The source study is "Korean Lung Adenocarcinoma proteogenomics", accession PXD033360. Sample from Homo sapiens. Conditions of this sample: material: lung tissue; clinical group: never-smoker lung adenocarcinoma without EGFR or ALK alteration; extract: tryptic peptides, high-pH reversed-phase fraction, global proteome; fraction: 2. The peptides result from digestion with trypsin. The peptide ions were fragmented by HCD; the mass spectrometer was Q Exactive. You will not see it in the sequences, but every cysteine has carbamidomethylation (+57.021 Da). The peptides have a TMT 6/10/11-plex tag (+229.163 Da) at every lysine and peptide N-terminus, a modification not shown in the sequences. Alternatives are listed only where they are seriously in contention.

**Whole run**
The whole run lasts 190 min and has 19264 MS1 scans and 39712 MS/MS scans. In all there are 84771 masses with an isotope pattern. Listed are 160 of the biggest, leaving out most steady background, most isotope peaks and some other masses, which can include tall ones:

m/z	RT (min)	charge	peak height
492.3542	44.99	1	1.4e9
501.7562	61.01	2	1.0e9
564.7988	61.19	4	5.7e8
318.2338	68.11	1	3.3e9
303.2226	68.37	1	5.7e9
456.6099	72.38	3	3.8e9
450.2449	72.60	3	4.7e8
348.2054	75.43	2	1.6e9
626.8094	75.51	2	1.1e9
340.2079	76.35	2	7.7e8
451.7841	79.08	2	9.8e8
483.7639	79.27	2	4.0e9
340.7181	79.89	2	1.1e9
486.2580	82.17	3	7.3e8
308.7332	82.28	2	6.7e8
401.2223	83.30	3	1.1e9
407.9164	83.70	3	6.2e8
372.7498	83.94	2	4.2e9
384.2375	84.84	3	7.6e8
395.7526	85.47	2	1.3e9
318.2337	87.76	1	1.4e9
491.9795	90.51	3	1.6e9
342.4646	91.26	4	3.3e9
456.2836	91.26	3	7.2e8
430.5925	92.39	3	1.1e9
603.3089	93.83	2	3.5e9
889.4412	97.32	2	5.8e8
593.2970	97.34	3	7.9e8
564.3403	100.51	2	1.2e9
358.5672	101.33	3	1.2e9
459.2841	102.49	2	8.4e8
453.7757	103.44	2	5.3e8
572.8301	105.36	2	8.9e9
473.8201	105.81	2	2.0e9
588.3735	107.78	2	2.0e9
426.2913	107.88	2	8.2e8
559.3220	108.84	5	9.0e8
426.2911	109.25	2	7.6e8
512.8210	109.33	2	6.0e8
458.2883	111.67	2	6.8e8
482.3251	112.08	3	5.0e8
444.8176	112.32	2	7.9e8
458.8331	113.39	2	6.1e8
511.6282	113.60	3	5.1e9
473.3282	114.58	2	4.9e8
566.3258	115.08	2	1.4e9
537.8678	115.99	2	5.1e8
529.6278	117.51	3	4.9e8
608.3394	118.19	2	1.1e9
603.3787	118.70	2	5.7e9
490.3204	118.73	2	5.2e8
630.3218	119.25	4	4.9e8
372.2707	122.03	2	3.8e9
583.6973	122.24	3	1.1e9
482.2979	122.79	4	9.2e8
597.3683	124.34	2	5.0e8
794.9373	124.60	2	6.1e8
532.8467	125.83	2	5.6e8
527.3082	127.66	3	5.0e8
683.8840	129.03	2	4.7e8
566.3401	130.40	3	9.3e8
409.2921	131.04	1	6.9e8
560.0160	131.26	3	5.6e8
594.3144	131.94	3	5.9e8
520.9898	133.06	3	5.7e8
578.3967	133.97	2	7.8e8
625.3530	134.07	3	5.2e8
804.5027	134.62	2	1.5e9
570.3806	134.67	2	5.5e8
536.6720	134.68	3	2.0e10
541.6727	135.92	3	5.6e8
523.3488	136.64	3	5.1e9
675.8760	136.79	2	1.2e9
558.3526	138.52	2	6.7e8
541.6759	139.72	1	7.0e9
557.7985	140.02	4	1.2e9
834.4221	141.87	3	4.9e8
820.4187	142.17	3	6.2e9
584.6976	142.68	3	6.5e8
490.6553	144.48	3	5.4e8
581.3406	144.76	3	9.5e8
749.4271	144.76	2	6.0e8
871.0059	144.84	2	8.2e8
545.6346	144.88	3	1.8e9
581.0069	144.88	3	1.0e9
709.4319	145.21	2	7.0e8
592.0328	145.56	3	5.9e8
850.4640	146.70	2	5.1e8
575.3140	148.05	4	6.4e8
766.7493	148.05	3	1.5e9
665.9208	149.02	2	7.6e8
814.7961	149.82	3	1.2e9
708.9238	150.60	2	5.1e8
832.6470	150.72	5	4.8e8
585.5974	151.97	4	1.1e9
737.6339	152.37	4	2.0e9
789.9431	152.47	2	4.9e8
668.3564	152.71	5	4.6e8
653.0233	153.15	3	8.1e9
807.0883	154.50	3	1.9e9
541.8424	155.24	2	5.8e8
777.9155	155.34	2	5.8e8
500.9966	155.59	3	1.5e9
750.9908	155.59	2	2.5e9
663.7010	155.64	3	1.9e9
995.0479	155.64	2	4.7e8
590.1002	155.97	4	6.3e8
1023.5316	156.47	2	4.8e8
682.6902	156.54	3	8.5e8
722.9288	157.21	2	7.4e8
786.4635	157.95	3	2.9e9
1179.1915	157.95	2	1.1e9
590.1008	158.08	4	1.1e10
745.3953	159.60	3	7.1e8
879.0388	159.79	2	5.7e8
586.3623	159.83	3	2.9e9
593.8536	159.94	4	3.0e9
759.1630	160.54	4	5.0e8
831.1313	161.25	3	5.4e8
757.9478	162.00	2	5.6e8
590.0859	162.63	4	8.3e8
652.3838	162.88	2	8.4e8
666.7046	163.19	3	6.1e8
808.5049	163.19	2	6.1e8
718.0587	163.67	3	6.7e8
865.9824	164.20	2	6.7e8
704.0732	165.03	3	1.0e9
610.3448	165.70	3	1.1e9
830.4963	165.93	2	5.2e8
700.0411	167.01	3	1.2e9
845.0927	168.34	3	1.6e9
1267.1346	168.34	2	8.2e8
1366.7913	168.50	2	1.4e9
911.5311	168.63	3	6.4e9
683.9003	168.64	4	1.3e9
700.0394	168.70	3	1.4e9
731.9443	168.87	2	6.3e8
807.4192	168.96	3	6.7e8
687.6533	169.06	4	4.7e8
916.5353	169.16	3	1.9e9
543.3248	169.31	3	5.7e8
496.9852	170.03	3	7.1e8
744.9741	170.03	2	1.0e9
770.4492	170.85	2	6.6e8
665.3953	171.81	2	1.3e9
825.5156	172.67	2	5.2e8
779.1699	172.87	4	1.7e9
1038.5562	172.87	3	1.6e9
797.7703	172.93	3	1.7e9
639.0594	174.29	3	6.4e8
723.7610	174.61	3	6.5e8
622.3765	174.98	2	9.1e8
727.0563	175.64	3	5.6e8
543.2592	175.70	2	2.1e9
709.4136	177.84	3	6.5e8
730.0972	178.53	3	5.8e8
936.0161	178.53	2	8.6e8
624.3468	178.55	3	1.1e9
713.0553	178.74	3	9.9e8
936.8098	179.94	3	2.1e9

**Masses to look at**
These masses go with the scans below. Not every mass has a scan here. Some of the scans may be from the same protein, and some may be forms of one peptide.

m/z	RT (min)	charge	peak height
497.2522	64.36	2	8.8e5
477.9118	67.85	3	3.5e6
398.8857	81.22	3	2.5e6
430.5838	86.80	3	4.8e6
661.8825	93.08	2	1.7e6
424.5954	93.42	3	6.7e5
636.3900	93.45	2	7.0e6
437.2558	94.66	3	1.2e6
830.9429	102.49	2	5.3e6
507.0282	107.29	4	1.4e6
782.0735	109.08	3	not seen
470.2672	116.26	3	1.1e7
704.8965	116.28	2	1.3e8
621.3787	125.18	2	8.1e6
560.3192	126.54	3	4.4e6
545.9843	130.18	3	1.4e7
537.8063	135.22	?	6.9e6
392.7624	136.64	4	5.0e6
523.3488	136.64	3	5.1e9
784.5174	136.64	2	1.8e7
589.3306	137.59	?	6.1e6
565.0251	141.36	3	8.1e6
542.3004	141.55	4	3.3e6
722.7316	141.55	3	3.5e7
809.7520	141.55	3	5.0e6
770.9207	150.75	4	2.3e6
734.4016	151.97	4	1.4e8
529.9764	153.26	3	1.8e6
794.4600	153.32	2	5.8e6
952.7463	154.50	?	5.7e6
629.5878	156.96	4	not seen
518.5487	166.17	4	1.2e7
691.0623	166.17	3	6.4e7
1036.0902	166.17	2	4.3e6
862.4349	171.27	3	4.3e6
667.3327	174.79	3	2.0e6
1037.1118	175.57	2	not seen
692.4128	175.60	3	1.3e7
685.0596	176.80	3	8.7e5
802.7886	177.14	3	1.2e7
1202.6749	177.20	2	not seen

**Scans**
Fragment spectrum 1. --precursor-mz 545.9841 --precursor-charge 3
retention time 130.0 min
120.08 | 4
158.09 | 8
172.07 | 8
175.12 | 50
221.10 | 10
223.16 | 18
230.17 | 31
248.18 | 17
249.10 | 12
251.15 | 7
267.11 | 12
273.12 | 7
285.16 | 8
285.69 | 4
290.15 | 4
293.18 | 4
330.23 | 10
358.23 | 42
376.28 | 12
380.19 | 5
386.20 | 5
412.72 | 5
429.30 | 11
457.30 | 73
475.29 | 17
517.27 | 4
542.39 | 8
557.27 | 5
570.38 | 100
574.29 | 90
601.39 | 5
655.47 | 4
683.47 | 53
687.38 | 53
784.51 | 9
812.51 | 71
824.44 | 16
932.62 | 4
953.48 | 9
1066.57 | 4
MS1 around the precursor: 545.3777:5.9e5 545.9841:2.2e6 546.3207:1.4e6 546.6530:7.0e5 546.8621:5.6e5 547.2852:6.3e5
Peak identities: {"y1-NH3": 158.09, "internal GN": 172.07, "y1": 175.12, "internal HI-CO": 223.16, "tag ion": 230.17, "internal EH-H2O": 249.10, "internal HI": 251.15, "internal EH": 267.11, "y2-NH3": 273.12, "internal IGN": 285.16, "y2": 290.15, "a1": 330.23, "b1": 358.23, "internal IEH": 380.19, "y3-NH3": 386.20, "y7^2": 412.72, "a2": 429.30, "b2": 457.30, "b6^2": 475.29, "y4": 517.27, "a3": 542.39, "y5-NH3": 557.27, "b3": 570.38, "y5": 574.29, "a4": 655.47, "b4": 683.47, "y6": 687.38, "a5": 784.51, "b5": 812.51, "y7": 824.44, "y8": 953.48, "y9": 1066.57}
Proposed peptide: QVLIEHIGNLDR
Match confidence: 99%

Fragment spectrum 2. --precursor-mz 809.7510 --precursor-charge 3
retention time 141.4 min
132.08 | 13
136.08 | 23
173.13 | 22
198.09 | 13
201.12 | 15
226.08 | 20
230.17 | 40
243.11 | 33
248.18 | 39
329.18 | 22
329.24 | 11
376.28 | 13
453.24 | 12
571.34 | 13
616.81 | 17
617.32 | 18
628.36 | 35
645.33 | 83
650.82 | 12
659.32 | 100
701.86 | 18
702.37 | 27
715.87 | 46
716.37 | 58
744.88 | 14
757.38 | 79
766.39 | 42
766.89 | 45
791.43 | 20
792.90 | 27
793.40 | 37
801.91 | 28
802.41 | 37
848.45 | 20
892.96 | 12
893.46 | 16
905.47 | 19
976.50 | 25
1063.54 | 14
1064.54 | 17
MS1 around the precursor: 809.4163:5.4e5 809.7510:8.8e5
Peak identities: no assignments
Proposed peptide: no peptide assigned

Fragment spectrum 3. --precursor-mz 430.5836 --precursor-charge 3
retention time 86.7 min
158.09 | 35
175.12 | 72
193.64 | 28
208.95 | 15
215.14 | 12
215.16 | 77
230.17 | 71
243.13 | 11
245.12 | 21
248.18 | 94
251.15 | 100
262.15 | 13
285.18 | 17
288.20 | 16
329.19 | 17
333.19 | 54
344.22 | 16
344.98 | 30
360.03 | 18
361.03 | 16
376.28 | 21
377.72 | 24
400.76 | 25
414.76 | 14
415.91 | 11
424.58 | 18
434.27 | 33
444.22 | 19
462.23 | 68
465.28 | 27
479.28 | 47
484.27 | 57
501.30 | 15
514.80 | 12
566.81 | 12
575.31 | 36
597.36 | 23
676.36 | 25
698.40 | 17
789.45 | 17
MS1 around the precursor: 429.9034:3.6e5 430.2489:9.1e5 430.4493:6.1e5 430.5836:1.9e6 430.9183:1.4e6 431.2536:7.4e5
Peak identities: {"y1-NH3": 158.09, "y1": 175.12, "b1^2": 193.64, "internal IT": 215.14, "tag ion": 230.17, "internal LE": 243.13, "y2-NH3": 245.12, "b2^2": 251.15, "y2": 262.15, "y3": 333.19, "b5^2": 414.76, "p-H2O^3": 424.58, "y4-H2O": 444.22, "y4": 462.23, "b6^2": 479.28, "b2-NH3": 484.27, "b2": 501.30, "b7^2": 514.80, "y5": 575.31, "b3-NH3": 597.36, "y6": 676.36, "b4-NH3": 698.40, "y7": 789.45}
Proposed peptide: RDITLEASR
Match confidence: 99%

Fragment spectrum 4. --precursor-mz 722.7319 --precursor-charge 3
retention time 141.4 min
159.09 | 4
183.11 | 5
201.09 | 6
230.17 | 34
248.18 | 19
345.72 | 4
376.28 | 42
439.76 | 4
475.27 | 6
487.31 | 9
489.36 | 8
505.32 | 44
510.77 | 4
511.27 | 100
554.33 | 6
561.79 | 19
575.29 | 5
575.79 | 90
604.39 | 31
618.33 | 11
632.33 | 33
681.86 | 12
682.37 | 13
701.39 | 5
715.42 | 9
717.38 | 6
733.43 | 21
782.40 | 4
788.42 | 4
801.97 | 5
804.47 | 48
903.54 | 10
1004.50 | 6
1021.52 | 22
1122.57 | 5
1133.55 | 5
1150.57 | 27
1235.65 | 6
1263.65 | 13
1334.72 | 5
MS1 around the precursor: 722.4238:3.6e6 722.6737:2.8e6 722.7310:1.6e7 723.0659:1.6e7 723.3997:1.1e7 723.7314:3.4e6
Peak identities: {"internal AE": 201.09, "tag ion": 230.17, "y1": 376.28, "y2-H2O": 487.31, "y2": 505.32, "b7^2": 511.27, "b3-NH3": 554.33, "b8^2": 575.79, "y3": 604.39, "b9^2": 632.33, "b10^2": 681.86, "b10^2 isotope": 682.37, "b4-NH3": 701.39, "y4-H2O": 715.42, "b11^2": 717.38, "y4": 733.43, "b5-NH3": 788.42, "y5": 804.47, "y6": 903.54, "b7-NH3": 1004.50, "b7": 1021.52, "a8": 1122.57, "b8-NH3": 1133.55, "b8": 1150.57, "b9": 1263.65}
Proposed peptide: RGQFSTDELVAEVEK
Match confidence: 99%

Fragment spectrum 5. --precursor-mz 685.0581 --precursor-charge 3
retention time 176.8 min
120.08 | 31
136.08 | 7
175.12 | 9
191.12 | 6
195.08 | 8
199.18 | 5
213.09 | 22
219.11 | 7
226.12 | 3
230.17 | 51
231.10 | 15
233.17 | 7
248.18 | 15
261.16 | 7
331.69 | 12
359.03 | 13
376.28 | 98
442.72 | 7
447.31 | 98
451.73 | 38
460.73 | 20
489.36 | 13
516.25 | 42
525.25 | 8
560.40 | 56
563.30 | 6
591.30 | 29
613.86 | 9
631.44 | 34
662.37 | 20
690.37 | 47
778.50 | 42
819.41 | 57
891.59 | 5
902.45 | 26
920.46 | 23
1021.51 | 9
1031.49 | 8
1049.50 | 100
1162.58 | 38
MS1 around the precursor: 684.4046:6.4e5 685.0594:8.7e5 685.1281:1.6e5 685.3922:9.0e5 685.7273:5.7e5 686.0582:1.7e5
Peak identities: {"F immonium": 120.08, "Y immonium": 136.08, "internal FA-CO": 191.12, "internal ET-H2O": 213.09, "internal FA": 219.11, "tag ion": 230.17, "internal ET": 231.10, "internal IF-CO": 233.17, "internal IF": 261.16, "y1": 376.28, "y2": 447.31, "y3": 560.40, "a3": 563.30, "b3": 591.30, "y4": 631.44, "a4": 662.37, "b4": 690.37, "y5": 778.50, "b5": 819.41, "y6": 891.59, "b6-H2O": 902.45, "b6": 920.46, "a7": 1021.51, "b7-H2O": 1031.49, "b7": 1049.50, "b8": 1162.58}
Proposed peptide: E[Dehydrated]SYVETELIFALAK
Match confidence: 45%
Lower-ranked matches: ES[Dehydrated]YVETELIFALAK (prob. 40%)
The site of the modification is ambiguous.

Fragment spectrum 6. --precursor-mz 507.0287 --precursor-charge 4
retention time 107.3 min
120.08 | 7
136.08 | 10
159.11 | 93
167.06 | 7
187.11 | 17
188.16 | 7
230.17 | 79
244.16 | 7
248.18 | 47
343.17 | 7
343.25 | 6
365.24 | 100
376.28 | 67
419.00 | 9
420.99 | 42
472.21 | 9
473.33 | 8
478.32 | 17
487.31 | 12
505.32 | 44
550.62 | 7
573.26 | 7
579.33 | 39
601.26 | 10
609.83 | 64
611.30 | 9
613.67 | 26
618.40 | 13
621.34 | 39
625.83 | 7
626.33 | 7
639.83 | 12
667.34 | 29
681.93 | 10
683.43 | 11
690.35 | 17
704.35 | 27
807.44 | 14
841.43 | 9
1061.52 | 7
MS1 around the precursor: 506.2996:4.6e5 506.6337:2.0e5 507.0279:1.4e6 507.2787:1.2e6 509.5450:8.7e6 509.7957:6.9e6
Peak identities: {"Y immonium": 136.08, "tag ion": 230.17, "y2-H2O^2": 244.16, "internal DAR": 343.17, "y1": 376.28, "internal ARDE": 472.21, "y2-H2O": 487.31, "y2": 505.32, "b3": 579.33, "y8^2": 609.83, "y3": 618.40, "b9^2": 639.83, "y9^2": 667.34, "b10^2": 704.35, "b5": 807.44}
Proposed peptide: SVYIDARDEELEK
Match confidence: 99%

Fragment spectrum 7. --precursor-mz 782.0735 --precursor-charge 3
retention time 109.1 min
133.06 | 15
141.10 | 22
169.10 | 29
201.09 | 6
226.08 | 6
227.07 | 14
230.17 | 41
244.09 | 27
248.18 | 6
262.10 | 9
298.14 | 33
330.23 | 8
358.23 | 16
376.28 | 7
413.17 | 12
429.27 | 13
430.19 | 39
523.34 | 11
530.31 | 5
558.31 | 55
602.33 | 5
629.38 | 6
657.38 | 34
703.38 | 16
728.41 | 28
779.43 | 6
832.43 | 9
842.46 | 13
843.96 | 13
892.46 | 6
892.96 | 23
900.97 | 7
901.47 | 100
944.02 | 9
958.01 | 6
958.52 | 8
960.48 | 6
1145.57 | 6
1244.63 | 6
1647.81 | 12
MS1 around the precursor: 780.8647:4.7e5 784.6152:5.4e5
Peak identities: {"y1": 133.06, "internal PA-CO": 141.10, "internal PA": 169.10, "internal AE": 201.09, "tag ion": 230.17, "y2-H2O": 244.09, "y2": 262.10, "internal PAE": 298.14, "a1": 330.23, "b1": 358.23, "y4-NH3": 413.17, "b2": 429.27, "y4": 430.19, "a3": 530.31, "b3": 558.31, "internal KED": 602.33, "a4": 629.38, "b4": 657.38, "internal TKED": 703.38, "b5": 728.41, "b10^2": 779.43, "b6": 842.46, "b11^2": 843.96, "b12-H2O^2": 892.46, "b12-NH3^2": 892.96, "b12^2": 901.47, "b13^2": 958.01, "b13^2 isotope": 958.52}
Proposed peptide: QAEVANQETKEDLPAEN
Match confidence: 99%

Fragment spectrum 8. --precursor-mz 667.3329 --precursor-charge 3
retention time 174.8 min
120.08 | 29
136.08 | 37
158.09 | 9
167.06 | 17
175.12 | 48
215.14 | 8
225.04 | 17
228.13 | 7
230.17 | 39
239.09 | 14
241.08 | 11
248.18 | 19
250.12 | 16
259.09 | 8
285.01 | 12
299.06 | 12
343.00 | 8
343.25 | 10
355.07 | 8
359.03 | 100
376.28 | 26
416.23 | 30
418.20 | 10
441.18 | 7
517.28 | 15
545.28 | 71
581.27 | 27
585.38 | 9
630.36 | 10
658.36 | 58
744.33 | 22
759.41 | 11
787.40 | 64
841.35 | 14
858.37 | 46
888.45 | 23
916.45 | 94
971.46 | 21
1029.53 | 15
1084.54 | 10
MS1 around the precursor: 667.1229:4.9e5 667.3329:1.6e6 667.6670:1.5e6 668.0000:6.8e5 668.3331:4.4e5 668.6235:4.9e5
Peak identities: {"Y immonium": 136.08, "y1-NH3": 158.09, "y1": 175.12, "internal IN": 228.13, "tag ion": 230.17, "internal EE-H2O": 241.08, "internal EE": 259.09, "b2": 416.23, "y3": 418.20, "internal NYY": 441.18, "a3": 517.28, "b3": 545.28, "y4": 581.27, "a4": 630.36, "b4": 658.36, "y5": 744.33, "a5": 759.41, "b5": 787.40, "y6-NH3": 841.35, "y6": 858.37, "a6": 888.45, "b6": 916.45, "y7": 971.46, "b7": 1029.53, "y8": 1084.54}
Proposed peptide: ADELEELINYYQDR
Match confidence: 99%

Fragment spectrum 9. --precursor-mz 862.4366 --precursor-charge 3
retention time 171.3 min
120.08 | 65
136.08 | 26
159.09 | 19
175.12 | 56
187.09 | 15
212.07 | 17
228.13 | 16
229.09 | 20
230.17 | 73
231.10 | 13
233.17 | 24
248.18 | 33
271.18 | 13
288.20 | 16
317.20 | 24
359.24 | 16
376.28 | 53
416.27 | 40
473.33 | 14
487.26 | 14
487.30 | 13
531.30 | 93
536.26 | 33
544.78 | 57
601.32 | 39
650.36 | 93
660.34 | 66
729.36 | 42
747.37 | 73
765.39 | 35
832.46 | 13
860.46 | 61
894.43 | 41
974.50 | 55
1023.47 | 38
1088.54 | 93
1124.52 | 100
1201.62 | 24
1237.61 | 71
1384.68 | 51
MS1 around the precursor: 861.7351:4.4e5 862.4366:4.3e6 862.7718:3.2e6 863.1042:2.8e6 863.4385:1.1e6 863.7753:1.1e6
Peak identities: {"F immonium": 120.08, "Y immonium": 136.08, "y1": 175.12, "internal LN": 228.13, "internal NN": 229.09, "tag ion": 230.17, "internal TE": 231.10, "y2-NH3": 271.18, "y2": 288.20, "b1": 317.20, "y3": 359.24, "b2": 416.27, "y4": 487.30, "b3": 531.30, "y5": 650.36, "b4": 660.34, "b5-H2O": 729.36, "b5": 747.37, "y6": 765.39, "a6": 832.46, "b6": 860.46, "y7": 894.43, "b7": 974.50, "y8": 1023.47, "b8": 1088.54, "y9": 1124.52, "b9": 1201.62, "y10": 1237.61, "y11": 1384.68}
Proposed peptide: SVN[Deamidated]ESLNNLFITEEDYQALR
Match confidence: 99%

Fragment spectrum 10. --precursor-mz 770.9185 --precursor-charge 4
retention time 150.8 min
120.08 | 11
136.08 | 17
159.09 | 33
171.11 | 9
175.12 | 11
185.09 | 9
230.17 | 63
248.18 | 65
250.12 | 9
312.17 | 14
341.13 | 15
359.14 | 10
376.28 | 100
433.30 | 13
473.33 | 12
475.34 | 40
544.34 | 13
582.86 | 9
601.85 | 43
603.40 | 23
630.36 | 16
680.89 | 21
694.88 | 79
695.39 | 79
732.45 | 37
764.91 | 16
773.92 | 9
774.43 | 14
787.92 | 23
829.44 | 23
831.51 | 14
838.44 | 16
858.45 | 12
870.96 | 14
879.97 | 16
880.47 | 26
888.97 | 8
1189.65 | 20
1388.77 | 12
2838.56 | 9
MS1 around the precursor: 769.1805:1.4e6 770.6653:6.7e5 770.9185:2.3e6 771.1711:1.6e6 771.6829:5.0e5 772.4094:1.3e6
Peak identities: {"W immonium": 159.09, "tag ion": 230.17, "internal PTC-H2O": 341.13, "internal PTC": 359.14, "y1": 376.28, "y2": 475.34, "b5^2": 544.34, "b6^2": 601.85, "y3": 603.40, "b7^2": 630.36, "b8^2": 694.88, "b8^2 isotope": 695.39, "y4": 732.45, "b9^2": 787.92, "b10-H2O^2": 829.44, "y5": 831.51, "b10^2": 838.44, "b11-H2O^2": 879.97, "b11-H2O^2 isotope": 880.47, "b11^2": 888.97, "y8": 1189.65, "b8": 1388.77}
Proposed peptide: KIQCVDGEWTTLPTCVEQVK picked at isotope +2
Match confidence: 99%

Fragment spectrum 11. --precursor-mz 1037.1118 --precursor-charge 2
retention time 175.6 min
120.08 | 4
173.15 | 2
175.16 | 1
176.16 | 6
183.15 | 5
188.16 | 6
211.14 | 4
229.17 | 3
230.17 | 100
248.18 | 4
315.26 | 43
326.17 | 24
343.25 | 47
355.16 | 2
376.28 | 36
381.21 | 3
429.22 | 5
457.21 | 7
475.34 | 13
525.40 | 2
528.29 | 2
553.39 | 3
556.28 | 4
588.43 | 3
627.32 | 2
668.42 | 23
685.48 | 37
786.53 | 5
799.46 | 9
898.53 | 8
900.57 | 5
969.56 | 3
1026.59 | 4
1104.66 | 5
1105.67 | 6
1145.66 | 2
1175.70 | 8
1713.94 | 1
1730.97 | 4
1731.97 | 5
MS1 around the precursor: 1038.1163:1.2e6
Peak identities: {"F immonium": 120.08, "internal PL-CO": 183.15, "internal PL": 211.14, "tag ion": 230.17, "a1": 315.26, "internal PLD": 326.17, "b1": 343.25, "y1": 376.28, "internal PLDM": 457.21, "y2": 475.34, "a3": 525.40, "b3": 553.39, "internal PLDMV": 556.28, "y3": 588.43, "internal PLDMVA": 627.32, "b4": 668.42, "y4": 685.48, "y5": 786.53, "b5": 799.46, "b6": 898.53, "y6": 900.57, "b7": 969.56, "b8": 1026.59, "y8": 1104.66, "y8 isotope": 1105.67, "y9": 1175.70, "y14-NH3": 1713.94, "y14": 1730.97, "y14 isotope": 1731.97}
Proposed peptide: IPLDMVAGFNTPLVK
Match confidence: 99%

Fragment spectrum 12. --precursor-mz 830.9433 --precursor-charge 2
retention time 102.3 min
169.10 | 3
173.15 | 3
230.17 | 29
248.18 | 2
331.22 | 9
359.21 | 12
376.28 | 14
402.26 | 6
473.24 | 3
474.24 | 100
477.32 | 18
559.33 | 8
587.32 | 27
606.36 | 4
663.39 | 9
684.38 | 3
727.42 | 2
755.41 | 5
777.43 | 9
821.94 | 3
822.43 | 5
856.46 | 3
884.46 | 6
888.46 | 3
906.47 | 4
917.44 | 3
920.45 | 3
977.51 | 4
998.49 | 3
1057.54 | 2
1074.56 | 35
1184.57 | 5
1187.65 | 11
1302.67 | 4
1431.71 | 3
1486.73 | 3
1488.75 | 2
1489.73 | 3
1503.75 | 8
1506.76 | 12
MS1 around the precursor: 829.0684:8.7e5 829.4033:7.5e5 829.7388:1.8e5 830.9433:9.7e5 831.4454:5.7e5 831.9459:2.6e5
Peak identities: {"internal PA": 169.10, "tag ion": 230.17, "a1": 331.22, "b1": 359.21, "y1": 376.28, "b2": 474.24, "y2": 477.32, "a3": 559.33, "b3": 587.32, "y3": 606.36, "y4": 663.39, "b4": 684.38, "b5": 755.41, "y5": 777.43, "p-H2O^2": 821.94, "p-NH3^2": 822.43, "a6": 856.46, "b6": 884.46, "y6-H2O": 888.46, "y6": 906.47, "y7": 977.51, "b7": 998.49, "y8-NH3": 1057.54, "y8": 1074.56, "b9": 1184.57, "y9": 1187.65, "y10": 1302.67}
Proposed peptide: EDLPAENGETK
Match confidence: 99%

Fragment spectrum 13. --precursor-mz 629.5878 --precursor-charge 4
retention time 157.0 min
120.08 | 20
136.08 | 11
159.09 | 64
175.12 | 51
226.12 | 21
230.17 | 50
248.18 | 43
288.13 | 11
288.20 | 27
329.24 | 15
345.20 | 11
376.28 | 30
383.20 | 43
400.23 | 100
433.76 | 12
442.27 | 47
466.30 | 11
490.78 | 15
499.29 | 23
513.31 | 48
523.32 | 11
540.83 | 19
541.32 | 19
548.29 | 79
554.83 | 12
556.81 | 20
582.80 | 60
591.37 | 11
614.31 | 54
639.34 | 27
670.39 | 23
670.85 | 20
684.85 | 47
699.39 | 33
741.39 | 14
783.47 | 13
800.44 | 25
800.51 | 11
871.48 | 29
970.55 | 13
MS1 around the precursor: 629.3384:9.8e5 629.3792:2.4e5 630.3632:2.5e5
Peak identities: {"F immonium": 120.08, "W immonium": 159.09, "y1": 175.12, "internal PQ": 226.12, "tag ion": 230.17, "internal TW": 288.13, "b1": 329.24, "y3-NH3": 383.20, "y3": 400.23, "b2": 466.30, "y4": 513.31, "b3": 523.32, "b4": 670.39, "y5": 699.39, "b5": 783.47, "y6": 800.44, "y7": 871.48, "y8": 970.55}
Proposed peptide: VHGFLM[Oxidation]NDCLLVATWLPQR
Match confidence: 90%

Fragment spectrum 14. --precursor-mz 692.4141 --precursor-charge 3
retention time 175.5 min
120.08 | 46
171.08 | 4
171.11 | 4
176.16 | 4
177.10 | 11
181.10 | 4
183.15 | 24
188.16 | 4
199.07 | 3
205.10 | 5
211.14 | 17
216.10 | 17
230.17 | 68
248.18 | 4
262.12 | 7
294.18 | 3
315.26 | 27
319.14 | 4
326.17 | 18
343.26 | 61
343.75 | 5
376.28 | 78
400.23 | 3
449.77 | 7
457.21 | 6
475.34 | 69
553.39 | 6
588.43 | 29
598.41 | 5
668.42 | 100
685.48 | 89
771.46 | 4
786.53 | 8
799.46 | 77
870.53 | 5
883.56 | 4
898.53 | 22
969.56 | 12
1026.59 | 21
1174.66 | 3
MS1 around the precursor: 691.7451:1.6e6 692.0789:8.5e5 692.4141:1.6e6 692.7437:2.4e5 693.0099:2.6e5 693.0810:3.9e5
Peak identities: {"F immonium": 120.08, "internal VA": 171.11, "internal GF-CO": 177.10, "internal PL-CO": 183.15, "internal GF": 205.10, "internal PL": 211.14, "internal NT": 216.10, "tag ion": 230.17, "internal FN": 262.12, "a1": 315.26, "internal GFN": 319.14, "internal PLD": 326.17, "b1": 343.26, "y1": 376.28, "internal PLDM": 457.21, "y2": 475.34, "b3": 553.39, "y3": 588.43, "b4": 668.42, "y4": 685.48, "a5": 771.46, "y5": 786.53, "b5": 799.46, "a6": 870.53, "b6": 898.53, "b7": 969.56, "b8": 1026.59}
Proposed peptide: IPLDMVAGFNTPLVK picked at isotope +2
Match confidence: 99%

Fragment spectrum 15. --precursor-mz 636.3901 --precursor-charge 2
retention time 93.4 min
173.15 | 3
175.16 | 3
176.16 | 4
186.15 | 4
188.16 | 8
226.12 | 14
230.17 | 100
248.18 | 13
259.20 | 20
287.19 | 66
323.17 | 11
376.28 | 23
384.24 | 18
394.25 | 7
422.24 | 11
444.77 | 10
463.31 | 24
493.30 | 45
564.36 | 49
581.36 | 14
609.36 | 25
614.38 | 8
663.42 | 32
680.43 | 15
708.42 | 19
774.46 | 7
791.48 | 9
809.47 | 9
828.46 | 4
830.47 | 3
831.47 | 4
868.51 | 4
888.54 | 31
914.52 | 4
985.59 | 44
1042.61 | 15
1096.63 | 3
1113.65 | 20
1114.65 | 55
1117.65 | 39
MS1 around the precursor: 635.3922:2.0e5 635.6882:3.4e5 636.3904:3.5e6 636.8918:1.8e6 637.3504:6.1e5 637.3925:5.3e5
Peak identities: {"internal PQ": 226.12, "tag ion": 230.17, "a1": 259.20, "b1": 287.19, "internal PPQ": 323.17, "y1": 376.28, "b2": 384.24, "internal PPQV": 422.24, "y6^2": 444.77, "y2": 463.31, "y7^2": 493.30, "y3": 564.36, "a4": 581.36, "b4": 609.36, "y4": 663.42, "a5": 680.43, "b5": 708.42, "y5-NH3": 774.46, "y5": 791.48, "b6": 809.47, "y6": 888.54, "y7": 985.59}
Proposed peptide: GPPQVTSK
Match confidence: 99%

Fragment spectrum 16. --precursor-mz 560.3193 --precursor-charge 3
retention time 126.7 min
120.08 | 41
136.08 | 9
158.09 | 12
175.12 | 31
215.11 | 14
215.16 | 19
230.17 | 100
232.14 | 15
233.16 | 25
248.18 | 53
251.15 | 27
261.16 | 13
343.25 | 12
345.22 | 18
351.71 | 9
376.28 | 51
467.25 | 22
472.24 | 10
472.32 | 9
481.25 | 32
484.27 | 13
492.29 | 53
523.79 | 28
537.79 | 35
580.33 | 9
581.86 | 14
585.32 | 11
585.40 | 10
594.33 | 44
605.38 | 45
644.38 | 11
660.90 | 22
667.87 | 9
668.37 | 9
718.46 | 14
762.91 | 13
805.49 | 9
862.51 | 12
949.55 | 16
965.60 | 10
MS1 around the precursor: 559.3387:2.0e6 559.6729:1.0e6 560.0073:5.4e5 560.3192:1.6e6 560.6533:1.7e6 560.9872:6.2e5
Peak identities: {"F immonium": 120.08, "y1-NH3": 158.09, "y1": 175.12, "y2-NH3": 215.11, "tag ion": 230.17, "y2": 232.14, "internal LF-CO": 233.16, "b2^2": 251.15, "internal LF": 261.16, "y3": 345.22, "b7-H2O^2": 472.24, "b7^2": 481.25, "b2-NH3": 484.27, "y4": 492.29, "b8^2": 537.79, "b3-NH3": 585.32, "b9^2": 594.33, "y5": 605.38, "b10^2": 667.87, "b10^2 isotope": 668.37, "y6": 718.46, "y7": 805.49, "y8": 862.51, "y9": 949.55}
Proposed peptide: RDTQSGSLLFIGR
Match confidence: 99%

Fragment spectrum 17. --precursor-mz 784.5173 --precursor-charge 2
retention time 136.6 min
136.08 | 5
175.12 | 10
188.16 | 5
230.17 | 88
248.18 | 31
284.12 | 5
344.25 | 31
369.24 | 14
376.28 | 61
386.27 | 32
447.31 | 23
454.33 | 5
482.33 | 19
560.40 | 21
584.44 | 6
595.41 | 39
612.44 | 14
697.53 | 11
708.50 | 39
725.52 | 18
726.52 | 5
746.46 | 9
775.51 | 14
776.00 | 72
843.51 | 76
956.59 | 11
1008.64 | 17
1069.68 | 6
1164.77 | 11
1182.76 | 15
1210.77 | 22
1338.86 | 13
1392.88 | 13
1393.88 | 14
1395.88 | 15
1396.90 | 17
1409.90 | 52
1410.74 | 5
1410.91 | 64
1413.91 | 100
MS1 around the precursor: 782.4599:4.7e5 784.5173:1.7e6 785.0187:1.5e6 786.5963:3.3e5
Peak identities: {"tag ion": 230.17, "internal PGE": 284.12, "y1": 376.28, "b1": 386.27, "y2": 447.31, "b2-NH3": 482.33, "y3": 560.40, "a3": 584.44, "b3-NH3": 595.41, "b3": 612.44, "a4": 697.53, "b4-NH3": 708.50, "b4": 725.52, "y5": 746.46, "p-H2O^2": 775.51, "p-NH3^2": 776.00, "y6": 843.51, "y7": 956.59, "b7": 1008.64, "y8": 1069.68, "y9": 1182.76}
Proposed peptide: RLLLPGELAK
Match confidence: 99%

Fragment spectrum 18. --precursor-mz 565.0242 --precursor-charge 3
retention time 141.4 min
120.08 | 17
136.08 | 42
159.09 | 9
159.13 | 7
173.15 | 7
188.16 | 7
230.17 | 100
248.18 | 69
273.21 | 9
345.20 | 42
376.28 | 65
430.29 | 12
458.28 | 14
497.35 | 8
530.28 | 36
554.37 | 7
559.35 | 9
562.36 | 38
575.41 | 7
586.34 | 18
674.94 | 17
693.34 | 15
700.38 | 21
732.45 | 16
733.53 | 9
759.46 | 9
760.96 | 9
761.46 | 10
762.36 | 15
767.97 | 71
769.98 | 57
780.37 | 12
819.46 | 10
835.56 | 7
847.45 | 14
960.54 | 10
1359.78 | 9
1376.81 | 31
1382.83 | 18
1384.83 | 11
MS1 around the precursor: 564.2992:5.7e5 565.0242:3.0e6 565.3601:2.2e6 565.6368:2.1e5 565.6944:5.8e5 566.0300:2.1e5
Peak identities: {"F immonium": 120.08, "tag ion": 230.17, "b1": 345.20, "y1": 376.28, "a2": 430.29, "b2": 458.28, "y4^2": 497.35, "y5^2": 554.37, "p-NH3^3": 559.35, "b3": 586.34, "y7^2": 674.94, "b4": 700.38, "y2": 733.53, "a5": 819.46, "b5": 847.45, "b6": 960.54}
Proposed peptide: DLQNFLKK
Match confidence: 99%

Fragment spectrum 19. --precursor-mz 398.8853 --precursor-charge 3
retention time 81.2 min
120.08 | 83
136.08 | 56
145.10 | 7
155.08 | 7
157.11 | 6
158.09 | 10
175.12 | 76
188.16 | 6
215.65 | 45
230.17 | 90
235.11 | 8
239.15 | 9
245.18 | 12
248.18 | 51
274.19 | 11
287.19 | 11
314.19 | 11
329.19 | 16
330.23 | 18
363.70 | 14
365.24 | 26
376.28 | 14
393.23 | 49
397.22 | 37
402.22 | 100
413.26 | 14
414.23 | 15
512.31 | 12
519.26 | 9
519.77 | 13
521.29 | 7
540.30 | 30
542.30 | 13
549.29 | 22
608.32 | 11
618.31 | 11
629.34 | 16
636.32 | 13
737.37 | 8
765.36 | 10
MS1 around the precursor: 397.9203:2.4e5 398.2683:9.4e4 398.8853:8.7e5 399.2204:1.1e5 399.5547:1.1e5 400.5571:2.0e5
Peak identities: {"F immonium": 120.08, "y1-H2O": 157.11, "y1-NH3": 158.09, "y1": 175.12, "y3^2": 215.65, "tag ion": 230.17, "internal FS": 235.11, "b1": 287.19, "y2-NH3": 314.19, "y6^2": 397.22, "b2": 402.22, "y3-NH3": 413.26, "a3": 521.29, "y4-NH3": 542.30, "b3": 549.29, "a4": 608.32, "b4-H2O": 618.31, "y5-NH3": 629.34, "b4": 636.32, "a5": 737.37, "b5": 765.36}
Proposed peptide: GDFSEVRR
Match confidence: 99%

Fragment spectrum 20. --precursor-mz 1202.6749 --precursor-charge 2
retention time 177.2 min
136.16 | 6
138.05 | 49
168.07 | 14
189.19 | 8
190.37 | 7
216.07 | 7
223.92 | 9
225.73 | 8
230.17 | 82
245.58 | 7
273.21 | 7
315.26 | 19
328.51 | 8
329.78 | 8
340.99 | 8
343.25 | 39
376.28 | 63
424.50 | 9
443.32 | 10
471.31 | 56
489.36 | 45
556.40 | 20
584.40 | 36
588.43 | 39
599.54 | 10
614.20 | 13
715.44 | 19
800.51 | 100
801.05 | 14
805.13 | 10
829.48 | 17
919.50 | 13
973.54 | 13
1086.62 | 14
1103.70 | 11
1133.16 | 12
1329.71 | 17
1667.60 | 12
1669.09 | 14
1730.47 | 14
Peak identities: {"tag ion": 230.17, "a1": 315.26, "b1": 343.25, "y1": 376.28, "a2": 443.32, "b2": 471.31, "y2": 489.36, "a3": 556.40, "b3": 584.40, "y3": 588.43, "b4": 715.44, "y5": 800.51, "b5": 829.48, "b7": 973.54, "b8": 1086.62, "b10": 1329.71}
Proposed peptide: IQLMNSGIGWFQPDVLK
Match confidence: 99%

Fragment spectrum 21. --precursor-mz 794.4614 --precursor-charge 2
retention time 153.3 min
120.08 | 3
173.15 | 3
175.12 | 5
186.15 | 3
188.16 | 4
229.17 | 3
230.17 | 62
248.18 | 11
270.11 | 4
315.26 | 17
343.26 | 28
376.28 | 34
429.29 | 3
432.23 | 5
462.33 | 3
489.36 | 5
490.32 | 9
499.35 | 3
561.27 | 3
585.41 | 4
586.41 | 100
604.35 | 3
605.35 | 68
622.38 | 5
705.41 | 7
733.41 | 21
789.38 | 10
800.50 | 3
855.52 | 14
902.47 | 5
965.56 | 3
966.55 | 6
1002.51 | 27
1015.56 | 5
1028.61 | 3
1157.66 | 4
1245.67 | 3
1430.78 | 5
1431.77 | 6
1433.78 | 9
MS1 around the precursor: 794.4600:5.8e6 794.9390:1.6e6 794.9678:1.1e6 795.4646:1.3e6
Peak identities: {"F immonium": 120.08, "tag ion": 230.17, "internal PGD": 270.11, "a1": 315.26, "b1": 343.26, "y1": 376.28, "a2": 462.33, "y2": 489.36, "b2": 490.32, "y3": 586.41, "b3": 605.35, "a4": 705.41, "b4": 733.41, "y6": 855.52, "y7-H2O": 965.56, "y7-NH3": 966.55, "b7": 1002.51, "y9": 1245.67}
Proposed peptide: LFDQPGDPLK
Match confidence: 99%

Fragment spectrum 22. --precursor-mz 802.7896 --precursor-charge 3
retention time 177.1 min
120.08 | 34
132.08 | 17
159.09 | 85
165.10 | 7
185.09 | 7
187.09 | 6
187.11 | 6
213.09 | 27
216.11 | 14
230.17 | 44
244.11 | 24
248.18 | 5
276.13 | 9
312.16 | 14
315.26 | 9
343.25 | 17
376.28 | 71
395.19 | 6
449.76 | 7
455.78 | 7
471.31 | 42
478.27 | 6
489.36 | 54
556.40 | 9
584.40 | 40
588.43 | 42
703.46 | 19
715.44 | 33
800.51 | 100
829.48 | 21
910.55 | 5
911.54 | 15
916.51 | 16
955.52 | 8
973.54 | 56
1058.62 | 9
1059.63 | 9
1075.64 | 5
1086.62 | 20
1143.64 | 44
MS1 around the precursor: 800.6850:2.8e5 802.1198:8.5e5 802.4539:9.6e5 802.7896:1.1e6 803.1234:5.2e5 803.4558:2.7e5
Peak identities: {"F immonium": 120.08, "W immonium": 159.09, "internal PD-CO": 185.09, "internal PD": 213.09, "internal GW-CO": 216.11, "tag ion": 230.17, "internal GW": 244.11, "internal FQ": 276.13, "internal PDV": 312.16, "a1": 315.26, "b1": 343.25, "y1": 376.28, "y6-H2O^2": 455.78, "b2": 471.31, "y2": 489.36, "a3": 556.40, "b3": 584.40, "y3": 588.43, "y4": 703.46, "b4": 715.44, "y5": 800.51, "b5": 829.48, "y6-H2O": 910.55, "y6-NH3": 911.54, "b6": 916.51, "b7-H2O": 955.52, "b7": 973.54, "a8": 1058.62, "a8 isotope": 1059.63, "y7": 1075.64, "b8": 1086.62, "b9": 1143.64}
Proposed peptide: IQLMNSGIGWFQPDVLK picked at isotope +2
Match confidence: 99%

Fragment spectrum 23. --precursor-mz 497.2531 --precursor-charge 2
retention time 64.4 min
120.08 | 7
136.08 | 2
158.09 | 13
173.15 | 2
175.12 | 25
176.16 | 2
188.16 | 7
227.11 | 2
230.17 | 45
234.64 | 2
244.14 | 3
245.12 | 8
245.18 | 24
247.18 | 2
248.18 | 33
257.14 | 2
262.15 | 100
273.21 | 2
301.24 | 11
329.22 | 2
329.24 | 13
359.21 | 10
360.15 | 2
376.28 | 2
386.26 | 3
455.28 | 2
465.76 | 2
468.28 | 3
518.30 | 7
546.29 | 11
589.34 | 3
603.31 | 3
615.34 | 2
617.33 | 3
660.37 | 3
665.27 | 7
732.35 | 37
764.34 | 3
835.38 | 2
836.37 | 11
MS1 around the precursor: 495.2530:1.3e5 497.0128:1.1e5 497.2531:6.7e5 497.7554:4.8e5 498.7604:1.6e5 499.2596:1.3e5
Peak identities: {"y1-NH3": 158.09, "y1": 175.12, "tag ion": 230.17, "y2-H2O": 244.14, "y2-NH3": 245.12, "y2": 262.15, "a1": 301.24, "b1": 329.24, "y3-NH3": 360.15, "b2": 386.26, "a3": 518.30, "b3": 546.29, "a4": 589.34, "b4": 617.33, "y6": 665.27, "b5": 732.35}
Proposed peptide: VGCADSR
Match confidence: 85%
Lower-ranked matches: other (prob. 15%)

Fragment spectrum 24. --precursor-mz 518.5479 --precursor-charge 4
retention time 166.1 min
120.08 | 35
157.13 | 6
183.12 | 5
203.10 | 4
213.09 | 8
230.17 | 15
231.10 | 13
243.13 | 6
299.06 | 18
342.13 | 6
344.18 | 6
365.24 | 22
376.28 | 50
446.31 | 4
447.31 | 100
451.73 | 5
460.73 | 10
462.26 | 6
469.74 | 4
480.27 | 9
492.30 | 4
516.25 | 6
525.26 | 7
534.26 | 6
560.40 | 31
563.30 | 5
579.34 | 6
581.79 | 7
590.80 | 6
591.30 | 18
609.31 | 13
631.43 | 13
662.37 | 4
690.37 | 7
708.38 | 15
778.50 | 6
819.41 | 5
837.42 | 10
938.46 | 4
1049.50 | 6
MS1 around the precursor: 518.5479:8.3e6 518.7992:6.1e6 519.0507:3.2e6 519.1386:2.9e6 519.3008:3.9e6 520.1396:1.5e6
Peak identities: {"F immonium": 120.08, "internal ET-CO": 203.10, "internal ET-H2O": 213.09, "tag ion": 230.17, "internal ET": 231.10, "internal EL": 243.13, "internal TEL": 344.18, "y1": 376.28, "y2": 447.31, "y3": 560.40, "b3-H2O": 591.30, "b3": 609.31, "y4": 631.43, "b4-H2O": 690.37, "b4": 708.38, "y5": 778.50, "b5-H2O": 819.41, "b5": 837.42, "b6": 938.46, "b7-H2O": 1049.50}
Proposed peptide: ESYVETELIFALAK
Match confidence: 99%

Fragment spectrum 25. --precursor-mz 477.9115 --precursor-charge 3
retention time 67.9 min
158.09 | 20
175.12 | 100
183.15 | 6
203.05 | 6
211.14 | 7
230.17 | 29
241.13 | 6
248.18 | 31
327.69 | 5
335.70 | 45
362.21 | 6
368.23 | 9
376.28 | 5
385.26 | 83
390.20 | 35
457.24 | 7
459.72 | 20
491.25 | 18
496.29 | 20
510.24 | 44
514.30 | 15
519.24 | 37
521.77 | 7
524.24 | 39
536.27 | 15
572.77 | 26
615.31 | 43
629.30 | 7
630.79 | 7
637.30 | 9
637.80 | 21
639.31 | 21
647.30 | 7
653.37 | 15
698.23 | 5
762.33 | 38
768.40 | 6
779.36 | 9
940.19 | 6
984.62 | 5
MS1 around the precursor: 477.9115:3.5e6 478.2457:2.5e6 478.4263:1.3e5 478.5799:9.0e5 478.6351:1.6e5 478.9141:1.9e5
Peak identities: {"y1-NH3": 158.09, "y1": 175.12, "internal PL-CO": 183.15, "internal PL": 211.14, "tag ion": 230.17, "y5^2": 335.70, "a1": 362.21, "y3-NH3": 368.23, "y3": 385.26, "b1": 390.20, "y7^2": 457.24, "b5^2": 459.72, "a2": 491.25, "y4-H2O": 496.29, "y4": 514.30, "b2": 519.24, "y8^2": 521.77, "b6^2": 524.24, "b7^2": 572.77, "b3": 647.30, "y5-NH3": 653.37, "b4": 762.33, "y6-NH3": 768.40}
Proposed peptide: CEQDREPLR
Match confidence: 99%

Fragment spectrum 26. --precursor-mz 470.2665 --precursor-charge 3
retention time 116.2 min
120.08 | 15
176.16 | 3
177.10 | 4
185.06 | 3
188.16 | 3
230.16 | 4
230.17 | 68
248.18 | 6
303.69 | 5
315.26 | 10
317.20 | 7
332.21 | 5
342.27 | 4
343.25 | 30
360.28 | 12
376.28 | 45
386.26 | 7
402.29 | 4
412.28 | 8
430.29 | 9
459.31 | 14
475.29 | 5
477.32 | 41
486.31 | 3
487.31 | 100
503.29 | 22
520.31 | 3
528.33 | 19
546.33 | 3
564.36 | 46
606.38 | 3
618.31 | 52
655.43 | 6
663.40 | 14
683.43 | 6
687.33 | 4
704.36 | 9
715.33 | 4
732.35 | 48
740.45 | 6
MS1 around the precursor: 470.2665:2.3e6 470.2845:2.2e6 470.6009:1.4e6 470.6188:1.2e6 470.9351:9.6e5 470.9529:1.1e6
Peak identities: {"y2-H2O^2": 230.16, "tag ion": 230.17, "a1": 315.26, "b1": 343.25, "y1": 376.28, "y2-H2O": 459.31, "a2": 475.29, "y2": 477.32, "b2": 503.29, "y3": 564.36, "b3": 618.31, "a4": 704.36, "b4-NH3": 715.33, "b4": 732.35}
Proposed peptide: LCDNLSTK
Match confidence: 99%

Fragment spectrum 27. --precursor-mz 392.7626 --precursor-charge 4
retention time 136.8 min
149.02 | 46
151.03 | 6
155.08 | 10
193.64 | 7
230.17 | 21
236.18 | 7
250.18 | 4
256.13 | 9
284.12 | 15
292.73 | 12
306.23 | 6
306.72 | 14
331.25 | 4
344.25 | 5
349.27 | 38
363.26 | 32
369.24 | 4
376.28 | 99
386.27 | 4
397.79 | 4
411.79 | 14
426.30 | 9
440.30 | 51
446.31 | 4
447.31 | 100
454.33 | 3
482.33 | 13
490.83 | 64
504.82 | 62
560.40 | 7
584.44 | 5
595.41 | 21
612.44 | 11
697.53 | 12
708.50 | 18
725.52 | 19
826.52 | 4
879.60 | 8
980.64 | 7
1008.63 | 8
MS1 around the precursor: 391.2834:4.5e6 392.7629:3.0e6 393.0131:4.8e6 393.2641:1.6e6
Same neutral mass as scan 17, in a different charge state and at about the same time. Shared peaks include scan 17's b1, b3, b4, b7, y1, y2 and y3.
Peak identities: {"internal PG": 155.08, "b1^2": 193.64, "tag ion": 230.17, "b2^2": 250.18, "internal PGE": 284.12, "b3^2": 306.72, "b4^2": 363.26, "y1": 376.28, "b1": 386.27, "b5^2": 411.79, "b6^2": 440.30, "y2": 447.31, "b2-NH3": 482.33, "b7^2": 504.82, "y3": 560.40, "a3": 584.44, "b3-NH3": 595.41, "b3": 612.44, "a4": 697.53, "b4-NH3": 708.50, "b4": 725.52, "b6": 879.60, "a7": 980.64, "b7": 1008.63}
Proposed peptide: RLLLPGELAK
Match confidence: 99%

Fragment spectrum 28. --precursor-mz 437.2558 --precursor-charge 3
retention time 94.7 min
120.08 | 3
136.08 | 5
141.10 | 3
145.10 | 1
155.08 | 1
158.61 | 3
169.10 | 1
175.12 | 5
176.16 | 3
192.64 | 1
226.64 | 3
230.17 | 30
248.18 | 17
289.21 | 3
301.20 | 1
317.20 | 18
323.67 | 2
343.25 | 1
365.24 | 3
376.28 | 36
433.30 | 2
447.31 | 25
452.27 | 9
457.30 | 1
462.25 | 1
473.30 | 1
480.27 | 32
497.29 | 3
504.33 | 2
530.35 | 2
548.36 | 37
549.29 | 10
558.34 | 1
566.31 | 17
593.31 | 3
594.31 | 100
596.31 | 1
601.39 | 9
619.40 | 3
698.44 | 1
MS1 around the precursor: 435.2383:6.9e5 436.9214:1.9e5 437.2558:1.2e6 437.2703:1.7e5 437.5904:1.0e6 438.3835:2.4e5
Peak identities: {"Y immonium": 136.08, "internal PA-CO": 141.10, "internal PA": 169.10, "tag ion": 230.17, "a1": 289.21, "y4-H2O^2": 301.20, "b1": 317.20, "y1": 376.28, "y2": 447.31, "a2": 452.27, "b2-H2O": 462.25, "b2": 480.27, "y3-H2O": 530.35, "y3": 548.36, "a3": 566.31, "b3": 594.31, "y4-H2O": 601.39, "y4": 619.40, "y5-H2O": 698.44}
Proposed peptide: SYNPATAK
Match confidence: 99%

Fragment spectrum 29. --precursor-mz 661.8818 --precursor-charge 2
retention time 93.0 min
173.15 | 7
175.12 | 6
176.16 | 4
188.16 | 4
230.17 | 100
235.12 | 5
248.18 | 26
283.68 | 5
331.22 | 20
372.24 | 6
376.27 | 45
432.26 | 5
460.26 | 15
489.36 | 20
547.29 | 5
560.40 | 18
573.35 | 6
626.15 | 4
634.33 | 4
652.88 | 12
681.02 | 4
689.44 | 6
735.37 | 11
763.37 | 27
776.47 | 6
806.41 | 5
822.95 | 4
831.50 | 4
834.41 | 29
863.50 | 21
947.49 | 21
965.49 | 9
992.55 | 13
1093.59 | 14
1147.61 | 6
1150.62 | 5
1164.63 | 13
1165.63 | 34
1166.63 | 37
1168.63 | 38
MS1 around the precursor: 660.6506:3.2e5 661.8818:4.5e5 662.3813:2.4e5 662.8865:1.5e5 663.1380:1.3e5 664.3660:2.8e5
Peak identities: {"tag ion": 230.17, "b1": 331.22, "y1": 376.27, "b2": 460.26, "y2": 489.36, "b3": 547.29, "y3": 560.40, "b4": 634.33, "p-H2O^2": 652.88, "y4": 689.44, "a5": 735.37, "b5": 763.37, "y5": 776.47, "a6": 806.41, "b6": 834.41, "y6": 863.50, "b7": 947.49, "y7": 992.55}
Proposed peptide: TESSEALK
Match confidence: 99%

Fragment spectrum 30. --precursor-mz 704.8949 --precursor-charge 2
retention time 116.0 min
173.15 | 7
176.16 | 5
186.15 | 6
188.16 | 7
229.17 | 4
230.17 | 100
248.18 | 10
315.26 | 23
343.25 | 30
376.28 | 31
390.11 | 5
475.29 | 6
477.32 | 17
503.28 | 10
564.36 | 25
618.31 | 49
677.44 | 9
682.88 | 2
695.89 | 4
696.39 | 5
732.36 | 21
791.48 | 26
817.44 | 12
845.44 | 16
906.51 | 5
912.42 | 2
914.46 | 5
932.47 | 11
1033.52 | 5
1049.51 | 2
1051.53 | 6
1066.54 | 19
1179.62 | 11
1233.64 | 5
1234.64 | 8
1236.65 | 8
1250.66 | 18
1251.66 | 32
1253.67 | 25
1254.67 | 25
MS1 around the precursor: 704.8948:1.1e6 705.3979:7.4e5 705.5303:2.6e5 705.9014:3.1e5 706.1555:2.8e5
Same neutral mass as scan 26, in a different charge state and at about the same time. Shared peaks include that scan's b1, b2, b3, b4, y1, y2 and y3.
Peak identities: {"tag ion": 230.17, "a1": 315.26, "b1": 343.25, "y1": 376.28, "internal CDN": 390.11, "a2": 475.29, "y2": 477.32, "b2": 503.28, "y3": 564.36, "b3": 618.31, "y4": 677.44, "p-H2O^2": 695.89, "p-NH3^2": 696.39, "b4": 732.36, "y5": 791.48, "a5": 817.44, "b5": 845.44, "y6": 906.51, "b6-H2O": 914.46, "b6": 932.47, "b7": 1033.52, "y7-NH3": 1049.51, "y7": 1066.54}
Proposed peptide: LCDNLSTK
Match confidence: 99%

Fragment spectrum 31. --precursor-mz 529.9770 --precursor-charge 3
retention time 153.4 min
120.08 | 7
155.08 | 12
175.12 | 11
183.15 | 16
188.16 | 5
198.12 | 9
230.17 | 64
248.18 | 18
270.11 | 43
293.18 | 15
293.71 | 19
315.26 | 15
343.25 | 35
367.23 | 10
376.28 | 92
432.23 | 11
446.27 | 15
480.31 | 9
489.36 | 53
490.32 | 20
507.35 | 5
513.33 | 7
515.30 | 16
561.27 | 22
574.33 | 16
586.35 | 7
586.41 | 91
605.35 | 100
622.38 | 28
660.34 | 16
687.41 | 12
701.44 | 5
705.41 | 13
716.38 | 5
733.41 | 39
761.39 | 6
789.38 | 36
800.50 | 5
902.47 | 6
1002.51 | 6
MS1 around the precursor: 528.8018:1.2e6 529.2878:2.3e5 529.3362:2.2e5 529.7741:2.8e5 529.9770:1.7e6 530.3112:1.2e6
Same neutral mass as scan 21, in a different charge state and at about the same time. Recurring here: scan 21's b1, b2, b3, b4, b7, y1, y2 and y3.
Peak identities: {"F immonium": 120.08, "internal PG": 155.08, "tag ion": 230.17, "internal PGD": 270.11, "y3^2": 293.71, "a1": 315.26, "b1": 343.25, "y1": 376.28, "y2": 489.36, "b2": 490.32, "y3": 586.41, "b3": 605.35, "y4": 701.44, "a4": 705.41, "b4-NH3": 716.38, "b4": 733.41, "b7": 1002.51}
Proposed peptide: LFDQPGDPLK
Match confidence: 99%

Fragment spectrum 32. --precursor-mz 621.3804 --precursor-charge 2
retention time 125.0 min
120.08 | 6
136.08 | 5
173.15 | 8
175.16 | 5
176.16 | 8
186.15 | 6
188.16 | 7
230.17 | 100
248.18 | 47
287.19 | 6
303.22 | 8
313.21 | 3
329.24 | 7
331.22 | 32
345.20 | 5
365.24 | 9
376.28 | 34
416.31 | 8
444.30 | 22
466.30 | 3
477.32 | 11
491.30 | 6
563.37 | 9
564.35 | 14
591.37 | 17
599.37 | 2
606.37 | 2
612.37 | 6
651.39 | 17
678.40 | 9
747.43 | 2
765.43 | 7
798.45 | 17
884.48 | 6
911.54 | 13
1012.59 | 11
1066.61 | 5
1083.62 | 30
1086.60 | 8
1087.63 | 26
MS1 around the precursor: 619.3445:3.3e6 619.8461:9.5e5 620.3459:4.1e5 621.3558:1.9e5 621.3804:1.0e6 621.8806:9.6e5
Peak identities: {"F immonium": 120.08, "tag ion": 230.17, "a1": 303.22, "b1": 331.22, "y1": 376.28, "a2": 416.31, "b2": 444.30, "y2": 477.32, "y3": 564.35, "p-H2O^2": 612.37, "b4": 678.40, "b5-H2O": 747.43, "b5": 765.43, "y5": 798.45, "y6": 911.54}
Proposed peptide: TLSFSTK
Match confidence: 75%
Lower-ranked matches: TLFSSTK (prob. 20%)
Two adjacent residues could be the other way round.

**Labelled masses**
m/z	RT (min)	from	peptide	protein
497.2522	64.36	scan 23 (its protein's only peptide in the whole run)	VGCADSR	PPP6R2 (rests on one peptide)
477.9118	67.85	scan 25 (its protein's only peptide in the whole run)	CEQDREPLR	PLEKHA2 (rests on one peptide)
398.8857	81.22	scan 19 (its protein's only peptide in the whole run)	GDFSEVRR	SELENOO (rests on one peptide)
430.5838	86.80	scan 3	RDITLEASR	PPP2R2A
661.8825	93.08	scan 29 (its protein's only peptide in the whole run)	TESSEALK	MAP1A (rests on one peptide)
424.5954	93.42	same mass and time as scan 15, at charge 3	GPPQVTSK	EXOC8
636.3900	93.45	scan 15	GPPQVTSK	EXOC8
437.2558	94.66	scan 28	SYNPATAK	CA1
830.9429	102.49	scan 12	EDLPAENGETK	HMGN1
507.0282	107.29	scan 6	SVYIDARDEELEK	ZC3H15
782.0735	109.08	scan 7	QAEVANQETKEDLPAEN	HMGN1
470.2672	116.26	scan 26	LCDNLSTK	GC
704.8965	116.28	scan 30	LCDNLSTK	GC
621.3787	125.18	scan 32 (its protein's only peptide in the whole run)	TLSFSTK (uncertain)	KIF26B, if the peptide is right (rests on one peptide)
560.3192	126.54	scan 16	RDTQSGSLLFIGR	SERPINH1
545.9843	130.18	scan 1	QVLIEHIGNLDR	CLTC (or a close relative)
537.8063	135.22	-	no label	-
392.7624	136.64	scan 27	RLLLPGELAK	H2BC17 (or a close relative)
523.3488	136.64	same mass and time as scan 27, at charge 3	RLLLPGELAK	H2BC17 (or a close relative)
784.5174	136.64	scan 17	RLLLPGELAK	H2BC17 (or a close relative)
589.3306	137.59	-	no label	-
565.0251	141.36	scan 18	DLQNFLKK	S100A9
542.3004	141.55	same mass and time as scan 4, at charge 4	RGQFSTDELVAEVEK	CLTC (or a close relative)
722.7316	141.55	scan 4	RGQFSTDELVAEVEK	CLTC (or a close relative)
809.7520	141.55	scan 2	no label	-
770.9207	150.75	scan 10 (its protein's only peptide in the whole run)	KIQCVDGEWTTLPTCVEQVK picked at isotope +2	CFHR5 (rests on one peptide)
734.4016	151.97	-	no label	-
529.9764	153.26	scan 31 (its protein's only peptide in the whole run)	LFDQPGDPLK	PTCD3 (rests on one peptide)
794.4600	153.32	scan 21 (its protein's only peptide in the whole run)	LFDQPGDPLK	PTCD3 (rests on one peptide)
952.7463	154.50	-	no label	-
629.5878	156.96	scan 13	VHGFLM[Oxidation]NDCLLVATWLPQR	EXOC8
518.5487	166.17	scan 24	ESYVETELIFALAK	CLTC
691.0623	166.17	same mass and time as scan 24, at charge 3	ESYVETELIFALAK	CLTC
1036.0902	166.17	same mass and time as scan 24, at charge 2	ESYVETELIFALAK	CLTC
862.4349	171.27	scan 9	SVN[Deamidated]ESLNNLFITEEDYQALR	CLTC
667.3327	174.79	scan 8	ADELEELINYYQDR	CLTC
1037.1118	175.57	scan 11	IPLDMVAGFNTPLVK	BPIFB1
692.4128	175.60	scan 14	IPLDMVAGFNTPLVK picked at isotope +2	BPIFB1
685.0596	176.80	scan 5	E[Dehydrated]SYVETELIFALAK (site uncertain)	CLTC
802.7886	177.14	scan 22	IQLMNSGIGWFQPDVLK picked at isotope +2	BPIFB1
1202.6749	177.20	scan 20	IQLMNSGIGWFQPDVLK	BPIFB1

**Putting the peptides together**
- Scans 1, 4, 5, 8, 9 and 24: 5 peptides of Clathrin heavy chain 1 (CLTC, Q00610). These scans cover residues 837-851, 1083-1094, 1166-1179, 1280-1293 and 1462-1481 of its 1675 residues. 2 of the peptides could also come from a close relative.
- Scans 7 and 12: 2 peptides of Non-histone chromosomal protein HMG-14 (HMGN1, P05114). These scans cover residues 62-82 of its 100 residues.
- Scans 11, 14, 20 and 22: 2 peptides of BPI fold-containing family B member 1 (BPIFB1, Q8TDL5). These scans cover residues 112-126 and 407-423 of its 484 residues.
- Scans 13 and 15: 2 peptides of Exocyst complex component 8 (EXOC8, Q8IYI6). These scans cover residues 203-221 and 300-307 of its 725 residues.